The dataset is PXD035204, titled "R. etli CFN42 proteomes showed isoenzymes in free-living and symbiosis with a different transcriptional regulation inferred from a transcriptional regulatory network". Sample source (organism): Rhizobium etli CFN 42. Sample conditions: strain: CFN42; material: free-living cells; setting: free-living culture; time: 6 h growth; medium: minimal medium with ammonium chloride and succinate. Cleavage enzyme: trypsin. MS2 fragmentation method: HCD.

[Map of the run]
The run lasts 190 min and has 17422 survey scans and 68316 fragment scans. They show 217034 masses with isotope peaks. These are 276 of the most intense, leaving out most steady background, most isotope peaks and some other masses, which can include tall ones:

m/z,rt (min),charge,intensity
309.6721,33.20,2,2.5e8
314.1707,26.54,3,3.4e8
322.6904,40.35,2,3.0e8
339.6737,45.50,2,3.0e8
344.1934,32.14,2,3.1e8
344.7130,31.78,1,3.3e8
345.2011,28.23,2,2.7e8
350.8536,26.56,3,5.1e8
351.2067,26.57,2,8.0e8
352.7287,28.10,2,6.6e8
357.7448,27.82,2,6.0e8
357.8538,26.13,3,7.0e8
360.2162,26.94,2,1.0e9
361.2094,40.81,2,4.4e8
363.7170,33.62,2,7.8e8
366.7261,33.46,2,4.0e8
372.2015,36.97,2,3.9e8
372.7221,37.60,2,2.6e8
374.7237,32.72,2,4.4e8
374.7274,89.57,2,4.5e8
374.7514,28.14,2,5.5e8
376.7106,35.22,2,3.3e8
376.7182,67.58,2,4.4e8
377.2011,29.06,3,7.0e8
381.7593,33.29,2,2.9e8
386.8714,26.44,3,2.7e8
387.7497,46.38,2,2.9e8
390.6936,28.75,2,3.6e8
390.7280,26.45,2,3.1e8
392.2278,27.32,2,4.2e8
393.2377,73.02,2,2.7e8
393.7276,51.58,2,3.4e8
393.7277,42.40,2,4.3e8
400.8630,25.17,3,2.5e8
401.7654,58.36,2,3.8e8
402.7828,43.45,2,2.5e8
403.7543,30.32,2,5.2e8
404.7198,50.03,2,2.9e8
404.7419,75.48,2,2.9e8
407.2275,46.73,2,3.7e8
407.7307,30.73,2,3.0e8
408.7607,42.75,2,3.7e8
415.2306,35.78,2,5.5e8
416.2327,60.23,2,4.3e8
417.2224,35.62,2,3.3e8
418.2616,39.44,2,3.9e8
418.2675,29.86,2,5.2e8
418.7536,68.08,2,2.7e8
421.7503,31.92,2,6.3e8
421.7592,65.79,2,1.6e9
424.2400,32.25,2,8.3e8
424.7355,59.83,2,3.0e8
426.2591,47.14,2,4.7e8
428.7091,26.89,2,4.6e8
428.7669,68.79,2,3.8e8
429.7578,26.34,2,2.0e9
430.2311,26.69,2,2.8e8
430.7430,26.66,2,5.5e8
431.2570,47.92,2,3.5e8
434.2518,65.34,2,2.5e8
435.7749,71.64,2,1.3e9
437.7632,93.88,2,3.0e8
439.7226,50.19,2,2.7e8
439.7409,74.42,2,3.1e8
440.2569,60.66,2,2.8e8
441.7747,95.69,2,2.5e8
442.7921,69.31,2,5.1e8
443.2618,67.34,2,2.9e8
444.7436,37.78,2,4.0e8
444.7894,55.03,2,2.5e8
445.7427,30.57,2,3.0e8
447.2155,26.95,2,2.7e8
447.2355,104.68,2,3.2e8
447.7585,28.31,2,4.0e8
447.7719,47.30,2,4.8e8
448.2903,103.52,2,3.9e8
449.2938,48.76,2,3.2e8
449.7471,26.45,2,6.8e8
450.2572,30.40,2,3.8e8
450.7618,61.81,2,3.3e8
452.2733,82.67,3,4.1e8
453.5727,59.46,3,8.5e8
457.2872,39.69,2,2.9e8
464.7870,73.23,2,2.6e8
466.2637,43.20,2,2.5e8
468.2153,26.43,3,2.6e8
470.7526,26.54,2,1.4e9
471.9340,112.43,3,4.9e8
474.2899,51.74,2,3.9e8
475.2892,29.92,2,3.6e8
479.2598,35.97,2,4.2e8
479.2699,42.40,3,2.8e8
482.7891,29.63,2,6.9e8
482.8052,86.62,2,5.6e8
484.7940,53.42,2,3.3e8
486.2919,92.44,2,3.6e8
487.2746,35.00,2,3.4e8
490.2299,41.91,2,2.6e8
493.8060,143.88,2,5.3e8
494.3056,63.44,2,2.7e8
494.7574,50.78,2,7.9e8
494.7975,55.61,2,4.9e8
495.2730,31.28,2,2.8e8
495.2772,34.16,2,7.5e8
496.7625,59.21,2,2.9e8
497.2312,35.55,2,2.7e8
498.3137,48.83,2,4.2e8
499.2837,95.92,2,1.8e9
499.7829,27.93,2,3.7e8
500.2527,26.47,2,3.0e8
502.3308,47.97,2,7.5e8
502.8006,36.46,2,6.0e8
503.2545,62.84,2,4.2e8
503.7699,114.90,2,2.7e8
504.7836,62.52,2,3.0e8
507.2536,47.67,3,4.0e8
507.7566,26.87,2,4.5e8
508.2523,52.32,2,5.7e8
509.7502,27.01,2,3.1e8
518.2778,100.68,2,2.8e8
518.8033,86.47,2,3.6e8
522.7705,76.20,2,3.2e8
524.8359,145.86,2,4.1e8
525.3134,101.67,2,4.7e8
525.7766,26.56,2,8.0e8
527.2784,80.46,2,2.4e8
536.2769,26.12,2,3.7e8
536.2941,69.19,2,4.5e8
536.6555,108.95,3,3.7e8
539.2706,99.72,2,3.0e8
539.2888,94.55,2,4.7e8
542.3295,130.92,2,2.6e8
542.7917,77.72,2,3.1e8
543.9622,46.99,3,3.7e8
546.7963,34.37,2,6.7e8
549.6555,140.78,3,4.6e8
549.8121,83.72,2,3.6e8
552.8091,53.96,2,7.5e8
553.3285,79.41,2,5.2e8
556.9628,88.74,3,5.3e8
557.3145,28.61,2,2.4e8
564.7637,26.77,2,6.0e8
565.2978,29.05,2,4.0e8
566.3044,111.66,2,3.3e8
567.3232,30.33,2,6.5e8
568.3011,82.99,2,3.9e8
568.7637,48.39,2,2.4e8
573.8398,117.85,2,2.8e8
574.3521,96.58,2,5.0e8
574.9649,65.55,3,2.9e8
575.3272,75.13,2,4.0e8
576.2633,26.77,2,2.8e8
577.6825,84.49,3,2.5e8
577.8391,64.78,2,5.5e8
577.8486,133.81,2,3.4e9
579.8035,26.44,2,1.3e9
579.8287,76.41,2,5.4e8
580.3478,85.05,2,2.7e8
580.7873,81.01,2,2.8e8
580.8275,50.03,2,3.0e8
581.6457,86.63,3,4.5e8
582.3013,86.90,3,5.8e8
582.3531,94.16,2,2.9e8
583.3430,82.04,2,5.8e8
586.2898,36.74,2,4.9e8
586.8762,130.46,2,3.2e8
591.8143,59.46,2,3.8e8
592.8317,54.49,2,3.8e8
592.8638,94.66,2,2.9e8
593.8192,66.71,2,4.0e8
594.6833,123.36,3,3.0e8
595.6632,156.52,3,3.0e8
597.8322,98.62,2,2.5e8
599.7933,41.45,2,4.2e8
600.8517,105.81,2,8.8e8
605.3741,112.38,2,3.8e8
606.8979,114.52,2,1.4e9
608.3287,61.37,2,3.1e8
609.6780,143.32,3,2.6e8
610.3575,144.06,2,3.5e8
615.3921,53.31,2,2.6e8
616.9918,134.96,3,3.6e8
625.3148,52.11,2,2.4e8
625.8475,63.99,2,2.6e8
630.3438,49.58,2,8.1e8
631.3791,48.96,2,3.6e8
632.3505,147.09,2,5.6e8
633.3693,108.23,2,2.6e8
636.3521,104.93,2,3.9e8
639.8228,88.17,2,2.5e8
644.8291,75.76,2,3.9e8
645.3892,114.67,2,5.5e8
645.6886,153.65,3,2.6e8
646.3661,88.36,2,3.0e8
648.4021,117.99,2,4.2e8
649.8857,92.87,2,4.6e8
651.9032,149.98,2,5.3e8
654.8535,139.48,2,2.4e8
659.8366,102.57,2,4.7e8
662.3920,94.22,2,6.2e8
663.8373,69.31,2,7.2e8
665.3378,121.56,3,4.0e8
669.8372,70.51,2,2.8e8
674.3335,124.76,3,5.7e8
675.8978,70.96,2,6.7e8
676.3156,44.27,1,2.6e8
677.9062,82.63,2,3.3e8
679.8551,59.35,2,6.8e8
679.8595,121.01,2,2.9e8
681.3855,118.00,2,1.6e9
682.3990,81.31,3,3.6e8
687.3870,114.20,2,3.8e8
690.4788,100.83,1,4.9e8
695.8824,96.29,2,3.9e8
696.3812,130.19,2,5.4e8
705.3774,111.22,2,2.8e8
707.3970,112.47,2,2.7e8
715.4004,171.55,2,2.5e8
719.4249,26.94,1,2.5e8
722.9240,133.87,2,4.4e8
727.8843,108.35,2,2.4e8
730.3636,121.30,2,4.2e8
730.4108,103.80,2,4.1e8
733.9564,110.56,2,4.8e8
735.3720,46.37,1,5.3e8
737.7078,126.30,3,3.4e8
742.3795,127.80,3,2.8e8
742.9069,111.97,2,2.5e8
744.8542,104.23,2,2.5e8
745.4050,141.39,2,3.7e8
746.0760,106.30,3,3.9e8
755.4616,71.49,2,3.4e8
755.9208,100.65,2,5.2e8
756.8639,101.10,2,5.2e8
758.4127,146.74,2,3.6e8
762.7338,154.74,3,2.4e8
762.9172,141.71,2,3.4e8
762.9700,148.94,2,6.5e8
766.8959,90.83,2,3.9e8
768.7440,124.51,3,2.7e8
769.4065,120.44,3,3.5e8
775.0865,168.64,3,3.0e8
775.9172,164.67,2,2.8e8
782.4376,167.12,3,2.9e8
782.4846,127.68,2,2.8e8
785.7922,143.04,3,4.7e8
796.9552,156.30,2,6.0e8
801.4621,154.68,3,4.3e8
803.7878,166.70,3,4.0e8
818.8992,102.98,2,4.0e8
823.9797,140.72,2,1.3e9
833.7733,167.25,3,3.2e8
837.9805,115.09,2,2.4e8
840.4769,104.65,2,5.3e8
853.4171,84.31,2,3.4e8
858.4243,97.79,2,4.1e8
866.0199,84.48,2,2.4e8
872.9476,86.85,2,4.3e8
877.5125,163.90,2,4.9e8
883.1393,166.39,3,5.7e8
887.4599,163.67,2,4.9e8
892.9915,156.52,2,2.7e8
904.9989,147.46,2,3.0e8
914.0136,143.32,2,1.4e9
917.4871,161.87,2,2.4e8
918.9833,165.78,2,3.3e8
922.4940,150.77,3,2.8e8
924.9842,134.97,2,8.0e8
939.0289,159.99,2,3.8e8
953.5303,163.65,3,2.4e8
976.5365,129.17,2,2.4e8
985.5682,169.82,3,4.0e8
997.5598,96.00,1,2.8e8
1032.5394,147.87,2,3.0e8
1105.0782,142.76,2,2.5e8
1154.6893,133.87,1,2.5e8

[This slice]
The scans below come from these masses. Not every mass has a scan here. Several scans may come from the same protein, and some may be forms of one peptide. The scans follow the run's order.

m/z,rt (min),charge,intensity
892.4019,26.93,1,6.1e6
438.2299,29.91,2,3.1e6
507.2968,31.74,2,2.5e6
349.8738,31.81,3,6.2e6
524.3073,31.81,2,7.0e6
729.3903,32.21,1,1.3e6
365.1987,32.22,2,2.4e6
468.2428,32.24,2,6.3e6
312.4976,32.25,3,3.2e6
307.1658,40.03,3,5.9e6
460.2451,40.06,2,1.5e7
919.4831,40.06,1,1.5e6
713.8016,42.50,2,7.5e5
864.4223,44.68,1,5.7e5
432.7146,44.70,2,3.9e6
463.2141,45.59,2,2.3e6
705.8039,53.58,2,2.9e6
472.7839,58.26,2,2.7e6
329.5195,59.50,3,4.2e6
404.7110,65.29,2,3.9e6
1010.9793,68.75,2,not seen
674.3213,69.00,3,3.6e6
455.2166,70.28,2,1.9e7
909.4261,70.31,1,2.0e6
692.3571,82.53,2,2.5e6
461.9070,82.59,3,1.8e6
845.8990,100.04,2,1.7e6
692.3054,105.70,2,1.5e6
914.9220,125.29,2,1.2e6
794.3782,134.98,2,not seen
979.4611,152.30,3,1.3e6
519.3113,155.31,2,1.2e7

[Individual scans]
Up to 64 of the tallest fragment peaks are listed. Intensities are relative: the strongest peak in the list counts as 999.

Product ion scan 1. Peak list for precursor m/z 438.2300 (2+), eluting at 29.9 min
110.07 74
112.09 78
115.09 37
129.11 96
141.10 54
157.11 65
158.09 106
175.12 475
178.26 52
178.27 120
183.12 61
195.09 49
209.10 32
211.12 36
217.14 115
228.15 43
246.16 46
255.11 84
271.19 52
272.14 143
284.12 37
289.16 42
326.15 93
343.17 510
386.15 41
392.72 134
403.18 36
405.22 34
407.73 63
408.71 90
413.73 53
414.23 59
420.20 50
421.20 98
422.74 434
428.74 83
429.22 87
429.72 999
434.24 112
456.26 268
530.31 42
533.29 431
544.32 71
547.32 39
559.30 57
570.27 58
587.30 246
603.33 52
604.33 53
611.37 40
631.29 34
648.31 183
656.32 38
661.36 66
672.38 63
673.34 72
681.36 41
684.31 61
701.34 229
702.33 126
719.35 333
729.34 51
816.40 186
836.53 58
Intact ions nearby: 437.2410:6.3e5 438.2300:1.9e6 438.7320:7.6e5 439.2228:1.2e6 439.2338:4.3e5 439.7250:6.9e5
Assignments: 175.12 is y1 +R; 289.16 is y2 +N; 533.29 is y4 +IM; 648.31 is y5 +D; 719.35 is y6 +A; 228.15 is b2 +RA; 343.17 is b3 +D; 456.26 is b4 +I; 587.30 is b5 +M; 701.34 is b6 +N; 157.11 is y1-H2O; 158.09 is y1-NH3; 272.14 is y2-NH3; 403.18 is y3-NH3; 631.29 is y5-NH3; 702.33 is y6-NH3; 211.12 is b2-NH3; 326.15 is b3-NH3; 570.27 is b5-NH3; 684.31 is b6-NH3; 559.30 is a5; 429.22 is parent-H2O++; 429.72 is parent-NH3++; 112.09 is imm(R-NH3)
Interpretation: RADIMNR 0.99
Protein: Flagellar motor switch protein FliG (fliG, Q2KCG9)

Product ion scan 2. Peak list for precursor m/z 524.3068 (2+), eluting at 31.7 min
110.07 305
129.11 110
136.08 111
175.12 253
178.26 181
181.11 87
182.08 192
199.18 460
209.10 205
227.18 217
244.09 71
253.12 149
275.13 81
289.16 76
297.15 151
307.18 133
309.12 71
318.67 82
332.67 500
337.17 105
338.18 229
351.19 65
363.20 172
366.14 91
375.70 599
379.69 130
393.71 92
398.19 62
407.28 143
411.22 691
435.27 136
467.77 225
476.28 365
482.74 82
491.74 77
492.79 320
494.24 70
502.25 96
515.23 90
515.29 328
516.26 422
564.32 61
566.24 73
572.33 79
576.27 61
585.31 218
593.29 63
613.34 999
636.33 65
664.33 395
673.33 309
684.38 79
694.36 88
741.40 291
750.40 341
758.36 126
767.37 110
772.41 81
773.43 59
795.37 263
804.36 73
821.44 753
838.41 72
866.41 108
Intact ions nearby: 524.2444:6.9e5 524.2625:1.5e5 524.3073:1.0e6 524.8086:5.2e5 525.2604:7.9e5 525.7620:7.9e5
Assignments: 175.12 is y1 +R; 363.20 is y3 +ST; 476.28 is y4 +L; 613.34 is y5 +H; 307.18 is y5++; 750.40 is y6 +H; 375.70 is y6++; 821.44 is y7 +A; 411.22 is y7++; 467.77 is y8++ +I; 227.18 is b2 +LI; 435.27 is b4 +AH; 572.33 is b5 +H; 199.18 is a2; 407.28 is a4; 181.11 is internal AH-CO; 209.10 is internal AH; 275.13 is internal HH; 338.18 is internal HLS; 110.07 is imm(H)
Interpretation: LIAHHLSTR 0.99
Protein: Ribonuclease R (rnr, Q2K9Q0)

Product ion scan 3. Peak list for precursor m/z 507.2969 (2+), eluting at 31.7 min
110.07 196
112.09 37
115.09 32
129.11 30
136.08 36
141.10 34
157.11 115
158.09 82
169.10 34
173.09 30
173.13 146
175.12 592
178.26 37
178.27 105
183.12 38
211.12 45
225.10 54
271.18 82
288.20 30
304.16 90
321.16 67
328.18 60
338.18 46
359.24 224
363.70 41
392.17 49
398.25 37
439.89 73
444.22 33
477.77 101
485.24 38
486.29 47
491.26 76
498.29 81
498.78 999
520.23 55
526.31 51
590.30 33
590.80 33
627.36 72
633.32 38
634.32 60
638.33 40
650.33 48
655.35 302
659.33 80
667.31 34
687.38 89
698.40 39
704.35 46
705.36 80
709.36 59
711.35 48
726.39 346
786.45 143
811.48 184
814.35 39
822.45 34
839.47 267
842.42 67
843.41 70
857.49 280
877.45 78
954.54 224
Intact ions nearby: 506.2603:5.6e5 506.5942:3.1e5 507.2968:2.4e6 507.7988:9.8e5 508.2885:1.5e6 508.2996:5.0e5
Assignments: 175.12 is y1 +R; 288.20 is y2 +I; 359.24 is y3 +A; 687.38 is y6 +AQE; 786.45 is y7 +V; 857.49 is y8 +A; 398.25 is b4; 526.31 is b5 +Q; 655.35 is b6 +E; 328.18 is b6++; 726.39 is b7 +A; 363.70 is b7++; 839.47 is b8 +I; 157.11 is y1-H2O; 158.09 is y1-NH3; 271.18 is y2-NH3; 211.12 is b2-NH3; 638.33 is b6-NH3; 709.36 is b7-NH3; 822.45 is b8-NH3; 627.36 is a6; 698.40 is a7; 811.48 is a8; 498.29 is parent-H2O++; 498.78 is parent-NH3++; 112.09 is imm(R-NH3)
Interpretation: RAVAQEAIR 0.99
Protein: Flagellar motor switch protein FliG (fliG, Q2KCG9)
Likely co-fragmented peptide: TVHSHIHALGQC[Carbamidomethyl]R, charge 3, m/z 505.93; its peaks: 338.18 is b3; 520.23 is y4; 633.32 is y5; 704.35 is y6

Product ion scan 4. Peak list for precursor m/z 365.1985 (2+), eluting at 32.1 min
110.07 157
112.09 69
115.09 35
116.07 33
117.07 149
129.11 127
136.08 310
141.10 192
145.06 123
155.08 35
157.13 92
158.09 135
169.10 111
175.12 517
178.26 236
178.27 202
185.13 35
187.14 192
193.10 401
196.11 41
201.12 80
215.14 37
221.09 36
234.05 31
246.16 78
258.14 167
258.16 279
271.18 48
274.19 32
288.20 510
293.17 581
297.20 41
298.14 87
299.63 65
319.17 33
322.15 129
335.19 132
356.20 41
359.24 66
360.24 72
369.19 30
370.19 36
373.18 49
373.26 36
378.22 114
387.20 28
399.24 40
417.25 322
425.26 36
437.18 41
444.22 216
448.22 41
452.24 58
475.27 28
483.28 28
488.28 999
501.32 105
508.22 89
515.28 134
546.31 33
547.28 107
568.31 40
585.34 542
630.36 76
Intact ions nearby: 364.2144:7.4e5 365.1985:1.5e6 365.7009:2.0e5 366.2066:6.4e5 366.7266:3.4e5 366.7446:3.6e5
Assignments: 175.12 is y1 +R; 288.20 is y2 +I; 417.25 is y3 +E; 488.28 is y4 +A; 585.34 is y5 +P; 293.17 is y5++; 145.06 is b2 +GS; 158.09 is y1-NH3; 271.18 is y2-NH3; 399.24 is y3-H2O; 568.31 is y5-NH3; 117.07 is a2; 141.10 is internal PA-CO; 169.10 is internal PA; 298.14 is internal PAE; 112.09 is imm(R-NH3)
Interpretation: GSPAEIR 0.85
Protein: Flagellar motor switch protein FliG (fliG, Q2KCG9)

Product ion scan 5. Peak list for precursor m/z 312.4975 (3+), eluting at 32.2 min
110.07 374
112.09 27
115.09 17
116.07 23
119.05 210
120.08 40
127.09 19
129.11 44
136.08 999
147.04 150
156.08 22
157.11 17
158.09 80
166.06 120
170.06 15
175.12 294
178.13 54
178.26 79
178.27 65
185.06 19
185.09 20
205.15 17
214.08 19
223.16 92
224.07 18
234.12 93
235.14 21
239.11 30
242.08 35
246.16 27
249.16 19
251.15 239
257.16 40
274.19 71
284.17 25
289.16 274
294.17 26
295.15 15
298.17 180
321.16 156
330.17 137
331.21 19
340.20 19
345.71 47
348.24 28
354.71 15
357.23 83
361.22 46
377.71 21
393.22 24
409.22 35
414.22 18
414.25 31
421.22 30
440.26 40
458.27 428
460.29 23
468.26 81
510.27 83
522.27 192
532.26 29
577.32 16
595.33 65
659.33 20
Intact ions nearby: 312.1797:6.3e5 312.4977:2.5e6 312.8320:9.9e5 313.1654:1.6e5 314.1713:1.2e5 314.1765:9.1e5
Assignments: 175.12 is y1 +R; 274.19 is y2 +V; 421.22 is y3 +M[Oxidation]; 522.27 is y4 +T; 659.33 is y5 +H; 330.17 is y5++; 414.22 is b3 +YLH; 157.11 is y1-H2O; 158.09 is y1-NH3; 257.16 is y2-NH3; 357.23 is y3-CH4SO; 458.27 is y4-CH4SO; 595.33 is y5-CH4SO; 298.17 is y5-CH4SO++; 321.16 is y5-H2O++; 377.71 is y6-H2O++; 249.16 is a2; 223.16 is internal LH-CO; 239.11 is internal HT; 251.15 is internal LH; 110.07 is imm(H); 112.09 is imm(R-NH3); 136.08 is imm(Y)
Interpretation: YLHTM[Oxidation]VR 0.99
Protein: lactoylglutathione lyase (gloA, Q2K914)

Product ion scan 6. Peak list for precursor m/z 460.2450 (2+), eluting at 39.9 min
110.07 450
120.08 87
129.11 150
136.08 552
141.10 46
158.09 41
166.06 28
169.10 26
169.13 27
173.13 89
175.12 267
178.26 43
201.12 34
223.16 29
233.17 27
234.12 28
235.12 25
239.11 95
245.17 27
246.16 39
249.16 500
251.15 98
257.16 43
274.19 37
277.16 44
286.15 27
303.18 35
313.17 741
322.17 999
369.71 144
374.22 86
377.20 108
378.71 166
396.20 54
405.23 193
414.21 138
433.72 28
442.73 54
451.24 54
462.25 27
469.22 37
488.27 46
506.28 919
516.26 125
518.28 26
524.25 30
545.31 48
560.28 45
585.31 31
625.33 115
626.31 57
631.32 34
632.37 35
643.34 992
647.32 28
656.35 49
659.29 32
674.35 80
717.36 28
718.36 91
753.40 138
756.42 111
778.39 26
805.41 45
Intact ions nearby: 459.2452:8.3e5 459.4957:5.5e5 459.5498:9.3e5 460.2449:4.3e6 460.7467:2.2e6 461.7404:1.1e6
Relative to scan 5, this peptide measures about 16.00 Da lighter. The peaks in common include that scan's b3, y1 and y2. Moved by the same mass, divided by the ion's charge: scan 5's y3 to 405.23, y4 to 506.28, y5 to 643.34, y5++ to 322.17.
Assignments: 175.12 is y1 +R; 274.19 is y2 +V; 405.23 is y3 +M; 506.28 is y4 +T; 643.34 is y5 +H; 322.17 is y5++; 756.42 is y6 +L; 378.71 is y6++; 277.16 is b2 +YL; 414.21 is b3 +H; 158.09 is y1-NH3; 257.16 is y2-NH3; 488.27 is y4-H2O; 625.33 is y5-H2O; 626.31 is y5-NH3; 313.17 is y5-H2O++; 369.71 is y6-H2O++; 396.20 is b3-H2O; 249.16 is a2; 451.24 is parent-H2O++; 223.16 is internal LH-CO; 239.11 is internal HT; 251.15 is internal LH; 469.22 is internal HTMV; 110.07 is imm(H); 136.08 is imm(Y)
Interpretation: YLHTMVR 0.99
Protein: lactoylglutathione lyase (gloA, Q2K914)

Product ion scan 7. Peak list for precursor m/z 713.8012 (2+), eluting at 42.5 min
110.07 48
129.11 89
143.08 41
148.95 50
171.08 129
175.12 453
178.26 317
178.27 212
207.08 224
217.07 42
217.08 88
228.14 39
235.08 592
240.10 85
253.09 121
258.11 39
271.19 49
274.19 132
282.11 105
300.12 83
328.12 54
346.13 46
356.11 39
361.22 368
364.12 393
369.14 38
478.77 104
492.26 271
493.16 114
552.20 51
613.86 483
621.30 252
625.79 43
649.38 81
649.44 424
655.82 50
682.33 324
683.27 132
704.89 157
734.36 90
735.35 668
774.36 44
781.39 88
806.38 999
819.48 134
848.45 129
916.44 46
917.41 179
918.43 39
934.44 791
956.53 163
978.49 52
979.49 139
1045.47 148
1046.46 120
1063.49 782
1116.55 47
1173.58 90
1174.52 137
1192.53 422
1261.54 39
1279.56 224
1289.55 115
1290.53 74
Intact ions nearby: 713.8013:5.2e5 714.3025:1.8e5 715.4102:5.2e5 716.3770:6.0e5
Assignments: 175.12 is y1 +R; 274.19 is y2 +V; 361.22 is y3 +S; 492.26 is y4 +M; 621.30 is y5 +E; 735.35 is y6 +N; 806.38 is y7 +A; 934.44 is y8 +Q; 1063.49 is y9 +E; 1192.53 is y10 +E; 1279.56 is y11 +S; 235.08 is b2 +M[Oxidation]S; 364.12 is b3 +E; 493.16 is b4 +E; 916.44 is y8-H2O; 917.41 is y8-NH3; 1045.47 is y9-H2O; 1046.46 is y9-NH3; 1174.52 is y10-H2O; 1261.54 is y11-H2O; 171.08 is b2-CH4SO; 217.07 is b2-H2O; 300.12 is b3-CH4SO; 207.08 is a2; 217.08 is internal SE; 240.10 is internal EQ-H2O; 258.11 is internal EQ; 328.12 is internal SEE-H2O; 346.13 is internal SEE
Interpretation: M[Oxidation]SEEQANEMSVR 0.99
Protein: Probable zinc protease protein (RHE_CH02964, Q2K605)

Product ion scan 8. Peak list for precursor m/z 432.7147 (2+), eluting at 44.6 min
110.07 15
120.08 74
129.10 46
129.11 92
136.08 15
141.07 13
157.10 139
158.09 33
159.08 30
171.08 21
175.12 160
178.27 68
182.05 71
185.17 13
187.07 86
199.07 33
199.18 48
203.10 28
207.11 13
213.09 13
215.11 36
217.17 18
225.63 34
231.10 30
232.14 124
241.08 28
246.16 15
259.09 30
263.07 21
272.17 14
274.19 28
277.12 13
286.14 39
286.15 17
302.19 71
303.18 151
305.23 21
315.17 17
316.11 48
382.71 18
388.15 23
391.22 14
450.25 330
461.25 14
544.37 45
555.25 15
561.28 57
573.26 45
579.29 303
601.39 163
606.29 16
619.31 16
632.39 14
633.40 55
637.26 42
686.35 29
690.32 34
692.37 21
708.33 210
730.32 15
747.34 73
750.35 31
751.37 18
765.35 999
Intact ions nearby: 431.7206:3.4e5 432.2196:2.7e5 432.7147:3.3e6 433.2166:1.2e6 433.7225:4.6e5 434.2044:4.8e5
Assignments: 175.12 is y1 +R; 232.14 is y2 +G; 303.18 is y3 +A; 450.25 is y4 +F; 225.63 is y4++; 579.29 is y5 +E; 708.33 is y6 +E; 765.35 is y7 +G; 157.10 is b2 +VG; 286.14 is b3 +E; 158.09 is y1-NH3; 215.11 is y2-NH3; 286.15 is y3-NH3; 561.28 is y5-H2O; 747.34 is y7-H2O; 129.10 is a2; 159.08 is internal GE-CO; 187.07 is internal GE; 231.10 is internal EE-CO; 241.08 is internal EE-H2O; 259.09 is internal EE; 277.12 is internal EF; 316.11 is internal GEE; 120.08 is imm(F)
Interpretation: VGEEFAGR 0.99
Protein: Ribonuclease R (rnr, Q2K9Q0)

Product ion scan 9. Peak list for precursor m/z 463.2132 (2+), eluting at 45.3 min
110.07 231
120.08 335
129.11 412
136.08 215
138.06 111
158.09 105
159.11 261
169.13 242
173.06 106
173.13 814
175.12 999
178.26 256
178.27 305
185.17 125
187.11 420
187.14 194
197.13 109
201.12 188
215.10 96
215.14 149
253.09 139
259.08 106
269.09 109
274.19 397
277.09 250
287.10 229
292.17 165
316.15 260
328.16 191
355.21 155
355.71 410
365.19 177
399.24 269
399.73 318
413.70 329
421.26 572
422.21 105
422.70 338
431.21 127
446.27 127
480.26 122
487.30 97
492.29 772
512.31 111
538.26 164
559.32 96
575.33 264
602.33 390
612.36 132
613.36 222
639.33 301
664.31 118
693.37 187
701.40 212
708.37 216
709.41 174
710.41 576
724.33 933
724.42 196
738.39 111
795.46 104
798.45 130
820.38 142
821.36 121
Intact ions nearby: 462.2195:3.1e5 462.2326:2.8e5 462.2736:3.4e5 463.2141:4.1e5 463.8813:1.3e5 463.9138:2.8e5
Assignments: 175.12 is y1 +R; 274.19 is y2 +V; 421.26 is y3 +F; 492.29 is y4 +A; 639.33 is y5 +M[Oxidation]; 173.06 is b2 +DG; 287.10 is b3 +N; 158.09 is y1-NH3; 575.33 is y5-CH4SO; 269.09 is b3-H2O; 431.21 is parent-CH4SO++; 120.08 is imm(F)
Interpretation: DGNM[Oxidation]AFVR 0.99
Protein: lactoylglutathione lyase (gloA, Q2K914)

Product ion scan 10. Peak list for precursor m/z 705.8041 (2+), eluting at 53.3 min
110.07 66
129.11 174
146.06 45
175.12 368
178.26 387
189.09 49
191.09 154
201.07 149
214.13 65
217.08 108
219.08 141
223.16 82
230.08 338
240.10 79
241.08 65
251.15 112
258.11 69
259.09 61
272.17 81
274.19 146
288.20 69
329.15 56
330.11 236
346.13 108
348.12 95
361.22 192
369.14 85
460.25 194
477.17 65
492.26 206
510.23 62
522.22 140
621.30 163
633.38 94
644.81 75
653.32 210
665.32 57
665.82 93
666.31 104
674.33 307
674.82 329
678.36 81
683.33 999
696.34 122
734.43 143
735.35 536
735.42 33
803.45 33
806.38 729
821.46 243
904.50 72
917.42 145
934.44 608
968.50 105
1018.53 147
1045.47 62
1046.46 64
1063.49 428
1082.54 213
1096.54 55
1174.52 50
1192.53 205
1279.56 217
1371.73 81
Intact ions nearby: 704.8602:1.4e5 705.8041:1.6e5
Relative to scan 7, the neutral mass is about 15.99 Da lighter. Shared peaks include that scan's y4, y5, y6, y7, y8, y9, y10 and y11. Shifted by that mass: scan 7's b2 to 219.08, b3 to 348.12, b4 to 477.17.
Assignments: 175.12 is y1 +R; 274.19 is y2 +V; 361.22 is y3 +S; 492.26 is y4 +M; 621.30 is y5 +E; 735.35 is y6 +N; 806.38 is y7 +A; 934.44 is y8 +Q; 1063.49 is y9 +E; 1192.53 is y10 +E; 1279.56 is y11 +S; 219.08 is b2 +MS; 348.12 is b3 +E; 477.17 is b4 +E; 917.42 is y8-NH3; 1045.47 is y9-H2O; 1046.46 is y9-NH3; 1174.52 is y10-H2O; 201.07 is b2-H2O; 330.11 is b3-H2O; 191.09 is a2; 189.09 is internal SE-CO; 217.08 is internal SE; 240.10 is internal EQ-H2O; 241.08 is internal EE-H2O; 258.11 is internal EQ; 259.09 is internal EE; 329.15 is internal EQA; 346.13 is internal SEE
Interpretation: MSEEQANEMSVR 0.99
Protein: Probable zinc protease protein (RHE_CH02964, Q2K605)

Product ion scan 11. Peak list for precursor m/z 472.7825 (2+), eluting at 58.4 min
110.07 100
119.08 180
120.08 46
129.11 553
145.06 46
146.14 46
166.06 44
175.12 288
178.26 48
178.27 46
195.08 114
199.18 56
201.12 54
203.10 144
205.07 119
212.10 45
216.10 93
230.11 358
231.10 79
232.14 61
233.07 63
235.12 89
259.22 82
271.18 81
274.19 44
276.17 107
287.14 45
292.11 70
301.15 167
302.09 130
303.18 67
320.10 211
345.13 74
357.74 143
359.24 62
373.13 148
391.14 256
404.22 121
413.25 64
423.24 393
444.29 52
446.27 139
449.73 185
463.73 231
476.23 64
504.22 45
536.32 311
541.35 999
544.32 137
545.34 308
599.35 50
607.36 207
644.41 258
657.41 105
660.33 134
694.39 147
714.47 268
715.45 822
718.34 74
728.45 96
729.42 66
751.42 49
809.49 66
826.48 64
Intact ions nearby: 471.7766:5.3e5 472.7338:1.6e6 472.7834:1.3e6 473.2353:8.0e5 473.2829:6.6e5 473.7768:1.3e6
Assignments: 175.12 is y1 +R; 359.24 is y3 +AL; 446.27 is y4 +S; 545.34 is y5 +V; 644.41 is y6 +V; 715.45 is y7 +A; 230.11 is b2 +TQ; 301.15 is b3 +A; 271.18 is y2-NH3; 826.48 is y8-NH3; 413.25 is y8-H2O++; 212.10 is b2-H2O
Interpretation: TQAVVSALR 0.95
Protein: Probable transcriptional regulator protein (RHE_CH01160, Q2KB21)

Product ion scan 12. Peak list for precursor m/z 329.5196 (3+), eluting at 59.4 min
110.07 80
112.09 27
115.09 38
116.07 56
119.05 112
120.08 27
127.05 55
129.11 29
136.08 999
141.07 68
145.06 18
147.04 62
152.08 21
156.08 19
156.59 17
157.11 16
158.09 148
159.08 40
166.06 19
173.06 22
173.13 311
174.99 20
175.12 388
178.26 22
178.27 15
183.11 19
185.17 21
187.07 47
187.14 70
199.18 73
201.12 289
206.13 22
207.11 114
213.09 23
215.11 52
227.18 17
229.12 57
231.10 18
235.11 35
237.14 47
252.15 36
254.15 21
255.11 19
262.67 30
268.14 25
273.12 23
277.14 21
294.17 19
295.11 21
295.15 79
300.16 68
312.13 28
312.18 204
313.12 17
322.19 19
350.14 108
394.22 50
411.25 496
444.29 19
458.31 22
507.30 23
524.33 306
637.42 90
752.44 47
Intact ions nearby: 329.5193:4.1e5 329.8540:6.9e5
Assignments: 175.12 is y1 +R; 312.18 is y2 +H; 156.59 is y2++; 411.25 is y3 +V; 206.13 is y3++; 524.33 is y4 +I; 262.67 is y4++; 637.42 is y5 +L; 752.44 is y6 +D; 235.11 is b2 +YA; 350.14 is b3 +D; 157.11 is y1-H2O; 158.09 is y1-NH3; 294.17 is y2-H2O; 295.15 is y2-NH3; 394.22 is y3-NH3; 507.30 is y4-NH3; 207.11 is a2; 159.08 is internal AD-CO; 187.07 is internal AD; 199.18 is internal LI-CO; 201.12 is internal DL-CO; 227.18 is internal LI; 229.12 is internal DL; 237.14 is internal VH; 300.16 is internal ADL; 110.07 is imm(H); 112.09 is imm(R-NH3); 136.08 is imm(Y)
Interpretation: YADLIVHR 0.99
Protein: Ribonuclease R (rnr, Q2K9Q0)

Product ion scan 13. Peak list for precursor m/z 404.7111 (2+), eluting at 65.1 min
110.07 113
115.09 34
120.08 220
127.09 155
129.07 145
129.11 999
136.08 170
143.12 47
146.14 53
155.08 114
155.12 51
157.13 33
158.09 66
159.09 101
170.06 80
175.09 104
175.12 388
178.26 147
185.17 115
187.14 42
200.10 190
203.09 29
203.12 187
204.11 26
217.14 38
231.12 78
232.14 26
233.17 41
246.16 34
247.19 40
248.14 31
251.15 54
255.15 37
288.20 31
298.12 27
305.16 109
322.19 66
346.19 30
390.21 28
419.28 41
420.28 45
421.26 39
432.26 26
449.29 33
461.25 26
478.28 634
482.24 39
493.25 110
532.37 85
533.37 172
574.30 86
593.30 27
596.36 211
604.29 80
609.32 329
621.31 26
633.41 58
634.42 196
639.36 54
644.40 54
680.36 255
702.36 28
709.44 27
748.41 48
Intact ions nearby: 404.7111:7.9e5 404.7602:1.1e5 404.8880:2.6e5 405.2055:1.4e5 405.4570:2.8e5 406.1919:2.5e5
Assignments: 175.12 is y1 +R; 322.19 is y2 +F; 421.26 is y3 +V; 478.28 is y4 +G; 609.32 is y5 +M; 305.16 is y5++; 680.36 is y6 +A; 129.07 is b2 +GA; 200.10 is b3 +A; 158.09 is y1-NH3; 461.25 is y4-NH3; 120.08 is imm(F)
Interpretation: GAAMGVFR 0.99
Protein: Ribonuclease R (rnr, Q2K9Q0)

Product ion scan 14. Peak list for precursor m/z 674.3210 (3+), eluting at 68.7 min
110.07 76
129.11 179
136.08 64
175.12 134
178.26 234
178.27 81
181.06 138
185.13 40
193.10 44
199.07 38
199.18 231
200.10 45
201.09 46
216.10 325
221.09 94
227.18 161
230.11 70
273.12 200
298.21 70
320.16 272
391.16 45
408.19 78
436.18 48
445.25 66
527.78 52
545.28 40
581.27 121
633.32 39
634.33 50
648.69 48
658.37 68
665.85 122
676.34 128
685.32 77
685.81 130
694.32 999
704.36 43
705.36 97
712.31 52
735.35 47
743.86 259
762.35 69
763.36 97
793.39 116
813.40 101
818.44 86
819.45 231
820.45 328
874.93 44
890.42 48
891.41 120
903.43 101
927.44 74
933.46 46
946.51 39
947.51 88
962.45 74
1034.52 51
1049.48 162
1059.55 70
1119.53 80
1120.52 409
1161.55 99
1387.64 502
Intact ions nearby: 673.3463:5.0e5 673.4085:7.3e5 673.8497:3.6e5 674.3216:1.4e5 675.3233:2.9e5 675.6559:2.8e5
Assignments: 175.12 is y1 +R; 676.34 is y6; 813.40 is y7 +H; 927.44 is y8 +N; 1161.55 is y10 +SF; 581.27 is y10++; 1387.64 is y12 +PE; 694.32 is y12++; 743.86 is y13++ +V; 793.39 is y14++ +V; 874.93 is y15++ +Y; 903.43 is y16++ +G; 216.10 is b2 +SQ; 273.12 is b3 +G; 436.18 is b4 +Y; 634.33 is b6 +VV; 685.32 is y12-H2O++; 685.81 is y12-NH3++; 735.35 is y13-NH3++; 199.07 is b2-NH3; 408.19 is a4; 193.10 is internal GY-CO; 221.09 is internal GY; 320.16 is internal GYV; 712.31 is internal PESFNH; 110.07 is imm(H); 136.08 is imm(Y)
Interpretation: SQGYVVPESFNHGTSQQR 0.99
Protein: Probable zinc protease protein (RHE_CH02964, Q2K605)

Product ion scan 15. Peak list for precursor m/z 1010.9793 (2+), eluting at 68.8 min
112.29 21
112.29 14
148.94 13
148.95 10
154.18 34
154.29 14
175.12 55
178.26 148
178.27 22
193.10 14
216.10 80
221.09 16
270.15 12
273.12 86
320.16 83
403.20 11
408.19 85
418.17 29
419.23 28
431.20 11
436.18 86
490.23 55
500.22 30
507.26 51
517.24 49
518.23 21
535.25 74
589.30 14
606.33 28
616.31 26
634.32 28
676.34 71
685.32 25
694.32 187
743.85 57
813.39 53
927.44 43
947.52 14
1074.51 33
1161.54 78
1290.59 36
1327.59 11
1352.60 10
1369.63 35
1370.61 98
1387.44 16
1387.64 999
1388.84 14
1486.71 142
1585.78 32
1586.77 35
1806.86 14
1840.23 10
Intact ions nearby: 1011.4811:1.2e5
The same neutral mass as scan 14, in a different charge state and at about the same time. The peaks in common include that scan's y1, y6, y7, y8, y10, y12, y12++ and y13++.
Assignments: 175.12 is y1 +R; 676.34 is y6; 813.39 is y7 +H; 927.44 is y8 +N; 1074.51 is y9 +F; 1161.54 is y10 +S; 1290.59 is y11 +E; 1387.64 is y12 +P; 694.32 is y12++; 1486.71 is y13 +V; 743.85 is y13++; 1585.78 is y14 +V; 216.10 is b2 +SQ; 273.12 is b3 +G; 436.18 is b4 +Y; 535.25 is b5 +V; 634.32 is b6 +V; 1369.63 is y12-H2O; 1370.61 is y12-NH3; 685.32 is y12-H2O++; 418.17 is b4-H2O; 517.24 is b5-H2O; 518.23 is b5-NH3; 616.31 is b6-H2O; 408.19 is a4; 507.26 is a5; 606.33 is a6; 193.10 is internal GY-CO; 221.09 is internal GY; 320.16 is internal GYV; 419.23 is internal GYVV; 1586.77 is y14 isotope
Interpretation: SQGYVVPESFNHGTSQQR 0.99
Protein: Probable zinc protease protein (RHE_CH02964, Q2K605)

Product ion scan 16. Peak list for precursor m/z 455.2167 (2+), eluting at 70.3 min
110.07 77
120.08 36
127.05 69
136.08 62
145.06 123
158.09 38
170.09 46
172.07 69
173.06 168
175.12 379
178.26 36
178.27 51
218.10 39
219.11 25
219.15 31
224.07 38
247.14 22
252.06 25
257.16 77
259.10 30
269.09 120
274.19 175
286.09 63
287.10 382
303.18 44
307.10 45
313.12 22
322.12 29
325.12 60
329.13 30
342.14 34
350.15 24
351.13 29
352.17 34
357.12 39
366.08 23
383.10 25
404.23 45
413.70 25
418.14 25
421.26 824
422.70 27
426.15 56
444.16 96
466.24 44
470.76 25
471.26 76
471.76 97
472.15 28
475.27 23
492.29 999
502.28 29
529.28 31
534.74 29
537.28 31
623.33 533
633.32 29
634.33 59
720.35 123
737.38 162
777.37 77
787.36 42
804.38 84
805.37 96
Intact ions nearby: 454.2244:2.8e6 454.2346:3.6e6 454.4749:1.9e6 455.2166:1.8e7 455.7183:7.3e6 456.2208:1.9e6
Compared with scan 9, the neutral mass is about 15.99 Da lighter. The peaks in common include that scan's b2, b3, y1, y2, y3 and y4. Shifted by that mass: that scan's y5 to 623.33.
Assignments: 175.12 is y1 +R; 274.19 is y2 +V; 421.26 is y3 +F; 492.29 is y4 +A; 623.33 is y5 +M; 737.38 is y6 +N; 173.06 is b2 +DG; 287.10 is b3 +N; 418.14 is b4 +M; 158.09 is y1-NH3; 257.16 is y2-NH3; 404.23 is y3-NH3; 475.27 is y4-NH3; 720.35 is y6-NH3; 777.37 is y7-NH3; 269.09 is b3-H2O; 472.15 is b5-NH3; 145.06 is a2; 259.10 is a3; 172.07 is internal GN; 219.11 is internal AF; 219.15 is internal FV-CO; 247.14 is internal FV; 350.15 is internal MAF; 120.08 is imm(F)
Interpretation: DGNMAFVR 0.99
Protein: lactoylglutathione lyase (gloA, Q2K914)

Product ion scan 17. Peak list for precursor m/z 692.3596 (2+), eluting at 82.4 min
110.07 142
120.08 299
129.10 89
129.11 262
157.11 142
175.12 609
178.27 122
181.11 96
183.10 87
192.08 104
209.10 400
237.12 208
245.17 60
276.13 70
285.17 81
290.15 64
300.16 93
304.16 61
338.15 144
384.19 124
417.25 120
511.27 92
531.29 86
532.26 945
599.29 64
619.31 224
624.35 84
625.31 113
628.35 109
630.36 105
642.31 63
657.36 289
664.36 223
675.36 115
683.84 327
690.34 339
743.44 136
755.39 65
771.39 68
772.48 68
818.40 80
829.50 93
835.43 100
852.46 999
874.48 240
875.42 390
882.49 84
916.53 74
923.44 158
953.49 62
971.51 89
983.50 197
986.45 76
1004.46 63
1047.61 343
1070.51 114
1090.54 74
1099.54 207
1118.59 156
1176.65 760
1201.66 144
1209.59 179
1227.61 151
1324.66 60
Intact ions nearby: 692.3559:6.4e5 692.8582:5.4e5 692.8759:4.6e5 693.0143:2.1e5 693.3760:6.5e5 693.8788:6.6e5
Assignments: 175.12 is y1 +R; 304.16 is y2 +E; 532.26 is y4 +MP; 1099.54 is y9; 1227.61 is y10 +Q; 285.17 is b2 +RQ; 624.35 is b5 +PLE; 852.46 is b7 +LD; 983.50 is b8 +M; 1209.59 is b10 +PE; 157.11 is y1-H2O; 384.19 is y3-NH3; 835.43 is b7-NH3; 683.84 is parent-NH3++
Interpretation: RQPLELDMPER 0.99
Protein: Ribonuclease R (rnr, Q2K9Q0)

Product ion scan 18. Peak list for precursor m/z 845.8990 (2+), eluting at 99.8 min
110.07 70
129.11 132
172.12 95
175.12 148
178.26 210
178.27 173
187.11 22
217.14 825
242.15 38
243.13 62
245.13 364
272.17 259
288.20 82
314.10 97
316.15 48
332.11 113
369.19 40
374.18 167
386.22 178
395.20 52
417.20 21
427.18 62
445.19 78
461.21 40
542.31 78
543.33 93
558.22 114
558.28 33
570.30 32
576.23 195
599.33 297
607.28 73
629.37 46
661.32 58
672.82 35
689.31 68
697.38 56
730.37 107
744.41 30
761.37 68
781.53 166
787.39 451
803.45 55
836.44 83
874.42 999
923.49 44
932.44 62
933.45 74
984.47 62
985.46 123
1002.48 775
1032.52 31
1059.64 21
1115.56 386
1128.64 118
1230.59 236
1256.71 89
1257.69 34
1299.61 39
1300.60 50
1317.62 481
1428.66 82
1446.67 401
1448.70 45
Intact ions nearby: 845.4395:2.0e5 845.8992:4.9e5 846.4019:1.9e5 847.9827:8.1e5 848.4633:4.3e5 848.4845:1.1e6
Assignments: 175.12 is y1 +R; 272.17 is y2 +P; 386.22 is y3 +N; 542.31 is y5 +GV; 599.33 is y6 +G; 730.37 is y7 +M; 787.39 is y8 +G; 874.42 is y9 +S; 1002.48 is y10 +Q; 1115.56 is y11 +L; 1230.59 is y12 +D; 1317.62 is y13 +S; 1446.67 is y14 +E; 245.13 is b2 +MI; 374.18 is b3 +E; 461.21 is b4 +S; 576.23 is b5 +D; 689.31 is b6 +L; 369.19 is y3-NH3; 984.47 is y10-H2O; 985.46 is y10-NH3; 607.28 is y12-NH3++; 1299.61 is y13-H2O; 1300.60 is y13-NH3; 1428.66 is y14-H2O; 558.22 is b5-H2O; 217.14 is a2; 661.32 is a6; 242.15 is internal LQ; 243.13 is internal IE; 314.10 is internal ESD-H2O; 316.15 is internal SDL; 332.11 is internal ESD; 445.19 is internal IESD
Interpretation: MIESDLQSGMGGVNPR 0.99
Protein: Flagellar motor switch protein FliG (fliG, Q2KCG9)

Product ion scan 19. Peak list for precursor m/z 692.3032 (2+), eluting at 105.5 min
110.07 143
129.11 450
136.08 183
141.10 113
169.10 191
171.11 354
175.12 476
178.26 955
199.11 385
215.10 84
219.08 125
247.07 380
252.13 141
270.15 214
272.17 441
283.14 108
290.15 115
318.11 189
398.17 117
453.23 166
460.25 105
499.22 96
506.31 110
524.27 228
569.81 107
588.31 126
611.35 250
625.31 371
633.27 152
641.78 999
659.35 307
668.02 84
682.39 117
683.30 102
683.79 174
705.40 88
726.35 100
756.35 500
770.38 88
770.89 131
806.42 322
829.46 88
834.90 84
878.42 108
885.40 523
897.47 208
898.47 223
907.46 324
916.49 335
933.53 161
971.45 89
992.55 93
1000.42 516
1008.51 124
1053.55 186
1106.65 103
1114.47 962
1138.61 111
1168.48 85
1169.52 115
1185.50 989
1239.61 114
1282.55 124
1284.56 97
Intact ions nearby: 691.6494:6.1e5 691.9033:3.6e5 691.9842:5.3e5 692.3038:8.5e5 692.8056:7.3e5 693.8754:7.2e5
Assignments: 175.12 is y1 +R; 453.23 is y3 +FM; 524.27 is y4 +A; 625.31 is y5 +T; 756.35 is y6 +M; 885.40 is y7 +E; 1000.42 is y8 +D; 1114.47 is y9 +N; 1185.50 is y10 +A; 1282.55 is y11 +P; 641.78 is y11++; 199.11 is b2 +TP; 270.15 is b3 +A; 499.22 is b5 +ND; 1168.48 is y10-NH3; 633.27 is y11-NH3++; 252.13 is b3-H2O; 171.11 is a2; 683.30 is parent-H2O++; 683.79 is parent-NH3++; 141.10 is internal PA-CO; 169.10 is internal PA; 283.14 is internal PAN; 398.17 is internal PAND
Interpretation: TPANDEMTAFMR 0.99
Protein: Probable zinc protease protein (RHE_CH02964, Q2K605)
Likely co-fragmented peptide: MDASEAQTDAHSFAPLEPR, charge 3, m/z 691.65; its peaks: 247.07 is b2; 272.17 is y2; 318.11 is b3; 611.35 is y5; 682.39 is y6; 829.46 is y7; 916.49 is y8; 1053.55 is y9; 1239.61 is y11

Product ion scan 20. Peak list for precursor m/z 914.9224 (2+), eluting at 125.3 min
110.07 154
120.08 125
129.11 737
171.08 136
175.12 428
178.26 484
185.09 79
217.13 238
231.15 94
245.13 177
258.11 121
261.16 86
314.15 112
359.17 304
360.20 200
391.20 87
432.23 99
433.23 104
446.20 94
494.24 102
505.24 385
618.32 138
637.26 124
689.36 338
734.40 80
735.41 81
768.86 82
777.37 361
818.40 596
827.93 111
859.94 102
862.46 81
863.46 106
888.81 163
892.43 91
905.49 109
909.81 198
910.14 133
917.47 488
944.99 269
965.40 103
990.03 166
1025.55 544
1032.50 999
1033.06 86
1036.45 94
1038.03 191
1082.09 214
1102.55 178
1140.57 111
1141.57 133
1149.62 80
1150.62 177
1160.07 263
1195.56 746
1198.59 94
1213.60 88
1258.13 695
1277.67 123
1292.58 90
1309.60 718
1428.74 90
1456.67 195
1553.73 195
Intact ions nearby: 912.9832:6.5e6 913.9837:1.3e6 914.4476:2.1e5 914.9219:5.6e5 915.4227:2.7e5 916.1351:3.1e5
Assignments: 175.12 is y1 +R; 391.20 is y3 +TD; 505.24 is y4 +N; 618.32 is y5 +I; 689.36 is y6 +A; 818.40 is y7 +E; 917.47 is y8 +V; 1032.50 is y9 +D; 1195.56 is y10 +Y; 1309.60 is y11 +N; 1456.67 is y12 +F; 1553.73 is y13 +P; 777.37 is y13++; 1292.58 is y11-NH3; 768.86 is y13-NH3++; 171.08 is b2-H2O; 258.11 is b3-H2O; 185.09 is internal SP; 217.13 is internal PF-CO; 245.13 is internal PF; 359.17 is internal PFN; 446.20 is internal SPFN; 637.26 is internal PFNYD; 120.08 is imm(F)
Interpretation: STSPFNYDVEAINTDR 0.99
Protein: Probable transcriptional regulator protein (RHE_CH01160, Q2KB21)

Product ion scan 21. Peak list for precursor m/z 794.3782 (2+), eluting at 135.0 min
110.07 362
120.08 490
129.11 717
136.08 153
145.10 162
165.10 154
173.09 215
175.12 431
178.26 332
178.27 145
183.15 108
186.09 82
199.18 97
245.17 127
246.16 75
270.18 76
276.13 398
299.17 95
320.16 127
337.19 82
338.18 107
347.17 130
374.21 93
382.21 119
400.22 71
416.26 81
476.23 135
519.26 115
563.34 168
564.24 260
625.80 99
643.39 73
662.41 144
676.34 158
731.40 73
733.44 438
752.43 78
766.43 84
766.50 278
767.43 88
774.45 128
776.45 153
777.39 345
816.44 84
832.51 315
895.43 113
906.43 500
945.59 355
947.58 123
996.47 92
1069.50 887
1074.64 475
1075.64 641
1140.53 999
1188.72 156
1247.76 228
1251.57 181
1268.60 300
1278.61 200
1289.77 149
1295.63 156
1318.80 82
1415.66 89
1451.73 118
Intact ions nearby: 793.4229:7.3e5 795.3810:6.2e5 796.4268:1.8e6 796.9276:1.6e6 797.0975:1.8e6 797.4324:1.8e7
Assignments: 175.12 is y1 +R; 476.23 is y3 +WD; 676.34 is y5 +SI; 777.39 is y6 +T; 906.43 is y7 +E; 1069.50 is y8 +Y; 1140.53 is y9 +A; 1268.60 is y10 +Q; 1415.66 is y11 +F; 173.09 is b2 +TA; 320.16 is b3 +F; 519.26 is b5 +QA; 1251.57 is y10-NH3; 625.80 is y10-H2O++; 145.10 is a2; 347.17 is internal AFQ; 120.08 is imm(F); 136.08 is imm(Y)
Interpretation: TAFQAYETSIWDR 0.99
Protein: Flagellar motor switch protein FliG (fliG, Q2KCG9)

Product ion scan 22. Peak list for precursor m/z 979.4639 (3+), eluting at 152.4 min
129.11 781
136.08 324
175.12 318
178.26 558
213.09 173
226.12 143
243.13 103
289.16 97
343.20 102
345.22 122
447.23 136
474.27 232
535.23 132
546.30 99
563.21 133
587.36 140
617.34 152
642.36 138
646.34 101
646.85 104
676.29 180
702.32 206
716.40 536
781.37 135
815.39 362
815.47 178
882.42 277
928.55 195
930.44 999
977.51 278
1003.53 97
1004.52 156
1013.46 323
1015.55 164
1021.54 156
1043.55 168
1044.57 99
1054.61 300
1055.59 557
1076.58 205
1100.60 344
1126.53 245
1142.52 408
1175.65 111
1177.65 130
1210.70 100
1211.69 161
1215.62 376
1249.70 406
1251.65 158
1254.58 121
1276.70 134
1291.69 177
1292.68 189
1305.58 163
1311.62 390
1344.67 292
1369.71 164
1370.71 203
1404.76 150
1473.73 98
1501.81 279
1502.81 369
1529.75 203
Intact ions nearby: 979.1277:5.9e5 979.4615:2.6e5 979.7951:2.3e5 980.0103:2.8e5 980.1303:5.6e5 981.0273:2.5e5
Assignments: 175.12 is y1 +R; 345.22 is y3 +VA; 474.27 is y4 +E; 587.36 is y5 +I; 716.40 is y6 +E; 815.47 is y7 +V; 928.55 is y8 +L; 1100.60 is y10 +GD; 1215.62 is y11 +D; 1344.67 is y12 +E; 1529.75 is y15 +GGA; 702.32 is b6; 930.44 is b8 +ID; 1142.52 is b10 +PD; 1305.58 is b11 +Y; 136.08 is imm(Y)
Interpretation: RGEEMVIDPDYTGGAEDGDLVEIEVAR via the M+1 peak 0.99
Protein: Ribonuclease R (rnr, Q2K9Q0)

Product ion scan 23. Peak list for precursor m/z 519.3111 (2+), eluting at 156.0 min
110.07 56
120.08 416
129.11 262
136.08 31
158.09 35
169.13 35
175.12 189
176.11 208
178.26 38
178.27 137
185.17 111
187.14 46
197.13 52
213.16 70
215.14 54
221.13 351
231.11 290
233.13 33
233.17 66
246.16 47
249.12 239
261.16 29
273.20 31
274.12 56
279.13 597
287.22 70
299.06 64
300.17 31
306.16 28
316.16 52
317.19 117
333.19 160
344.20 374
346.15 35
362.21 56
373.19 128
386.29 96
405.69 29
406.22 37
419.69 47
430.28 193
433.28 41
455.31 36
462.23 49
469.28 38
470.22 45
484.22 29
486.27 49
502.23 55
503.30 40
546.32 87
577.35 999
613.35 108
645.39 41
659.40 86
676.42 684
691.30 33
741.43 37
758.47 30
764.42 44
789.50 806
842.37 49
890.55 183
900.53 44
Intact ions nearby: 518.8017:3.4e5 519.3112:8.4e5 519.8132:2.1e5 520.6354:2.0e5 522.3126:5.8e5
Assignments: 175.12 is y1 +R; 246.16 is y2 +A; 317.19 is y3 +A; 430.28 is y4 +L; 577.35 is y5 +F; 676.42 is y6 +V; 789.50 is y7 +L; 890.55 is y8 +T; 249.12 is b2 +FT; 362.21 is b3 +L; 158.09 is y1-NH3; 300.17 is y3-NH3; 231.11 is b2-H2O; 344.20 is b3-H2O; 221.13 is a2; 185.17 is internal LV-CO; 187.14 is internal TL-CO; 197.13 is internal TL-H2O; 213.16 is internal LV; 215.14 is internal TL; 233.17 is internal FL-CO; 261.16 is internal FL; 120.08 is imm(F)
Interpretation: FTLVFLAAR 0.99
Protein: lactoylglutathione lyase (gloA, Q2K914)

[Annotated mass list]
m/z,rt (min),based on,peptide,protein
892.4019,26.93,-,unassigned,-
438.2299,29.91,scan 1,RADIMNR,fliG
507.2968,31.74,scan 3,RAVAQEAIR,fliG
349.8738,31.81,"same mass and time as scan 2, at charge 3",LIAHHLSTR,rnr
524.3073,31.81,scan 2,LIAHHLSTR,rnr
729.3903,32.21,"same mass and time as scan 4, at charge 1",GSPAEIR,fliG
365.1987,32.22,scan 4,GSPAEIR,fliG
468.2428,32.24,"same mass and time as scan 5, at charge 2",YLHTM[Oxidation]VR,gloA
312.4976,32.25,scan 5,YLHTM[Oxidation]VR,gloA
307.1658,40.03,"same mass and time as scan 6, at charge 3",YLHTMVR,gloA
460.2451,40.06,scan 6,YLHTMVR,gloA
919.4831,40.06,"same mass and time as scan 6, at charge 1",YLHTMVR,gloA
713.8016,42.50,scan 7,M[Oxidation]SEEQANEMSVR,Probable zinc protease protein (Q2K605)
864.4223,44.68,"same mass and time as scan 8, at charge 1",VGEEFAGR,rnr
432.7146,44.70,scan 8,VGEEFAGR,rnr
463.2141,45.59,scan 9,DGNM[Oxidation]AFVR,gloA
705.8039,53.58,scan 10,MSEEQANEMSVR,Probable zinc protease protein (Q2K605)
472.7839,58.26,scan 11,TQAVVSALR,Probable transcriptional regulator protein (Q2KB21)
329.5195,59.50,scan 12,YADLIVHR,rnr
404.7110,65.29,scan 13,GAAMGVFR,rnr
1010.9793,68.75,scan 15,SQGYVVPESFNHGTSQQR,Probable zinc protease protein (Q2K605)
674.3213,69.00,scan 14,SQGYVVPESFNHGTSQQR,Probable zinc protease protein (Q2K605)
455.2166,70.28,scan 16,DGNMAFVR,gloA
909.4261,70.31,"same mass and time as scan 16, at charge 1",DGNMAFVR,gloA
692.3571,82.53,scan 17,RQPLELDMPER,rnr
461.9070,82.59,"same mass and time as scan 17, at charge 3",RQPLELDMPER,rnr
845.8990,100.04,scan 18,MIESDLQSGMGGVNPR,fliG
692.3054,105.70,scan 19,TPANDEMTAFMR,Probable zinc protease protein (Q2K605)
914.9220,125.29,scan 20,STSPFNYDVEAINTDR,Probable transcriptional regulator protein (Q2KB21)
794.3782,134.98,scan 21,TAFQAYETSIWDR,fliG
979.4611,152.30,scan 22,RGEEMVIDPDYTGGAEDGDLVEIEVAR via the M+1 peak,rnr
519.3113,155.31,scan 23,FTLVFLAAR,gloA

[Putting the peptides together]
- Scans 1, 3, 4, 18 and 21: 5 peptides of Flagellar motor switch protein FliG (fliG, Q2KCG9). These scans cover residues 109-121, 166-172, 276-282, 296-311 and 318-326 of its 346 residues.
- Scans 2, 8, 12, 13, 17 and 22: 6 peptides of Ribonuclease R (rnr, Q2K9Q0). These scans cover residues 187-194, 209-235, 459-469, 608-615 and 661-677 of its 789 residues.
- Scans 5, 6, 9, 16 and 23: 3 peptides of lactoylglutathione lyase (gloA, Q2K914). These scans cover residues 3-9, 39-47 and 108-115 of its 146 residues.
- Scans 7, 10, 14, 15 and 19: 3 peptides of Probable zinc protease protein (RHE_CH02964, Q2K605). These scans cover residues 92-103, 209-220 and 266-283 of its 306 residues.
- Scans 11 and 20: 2 peptides of Probable transcriptional regulator protein (RHE_CH01160, Q2KB21). These scans cover residues 87-102 and 226-234 of its 240 residues.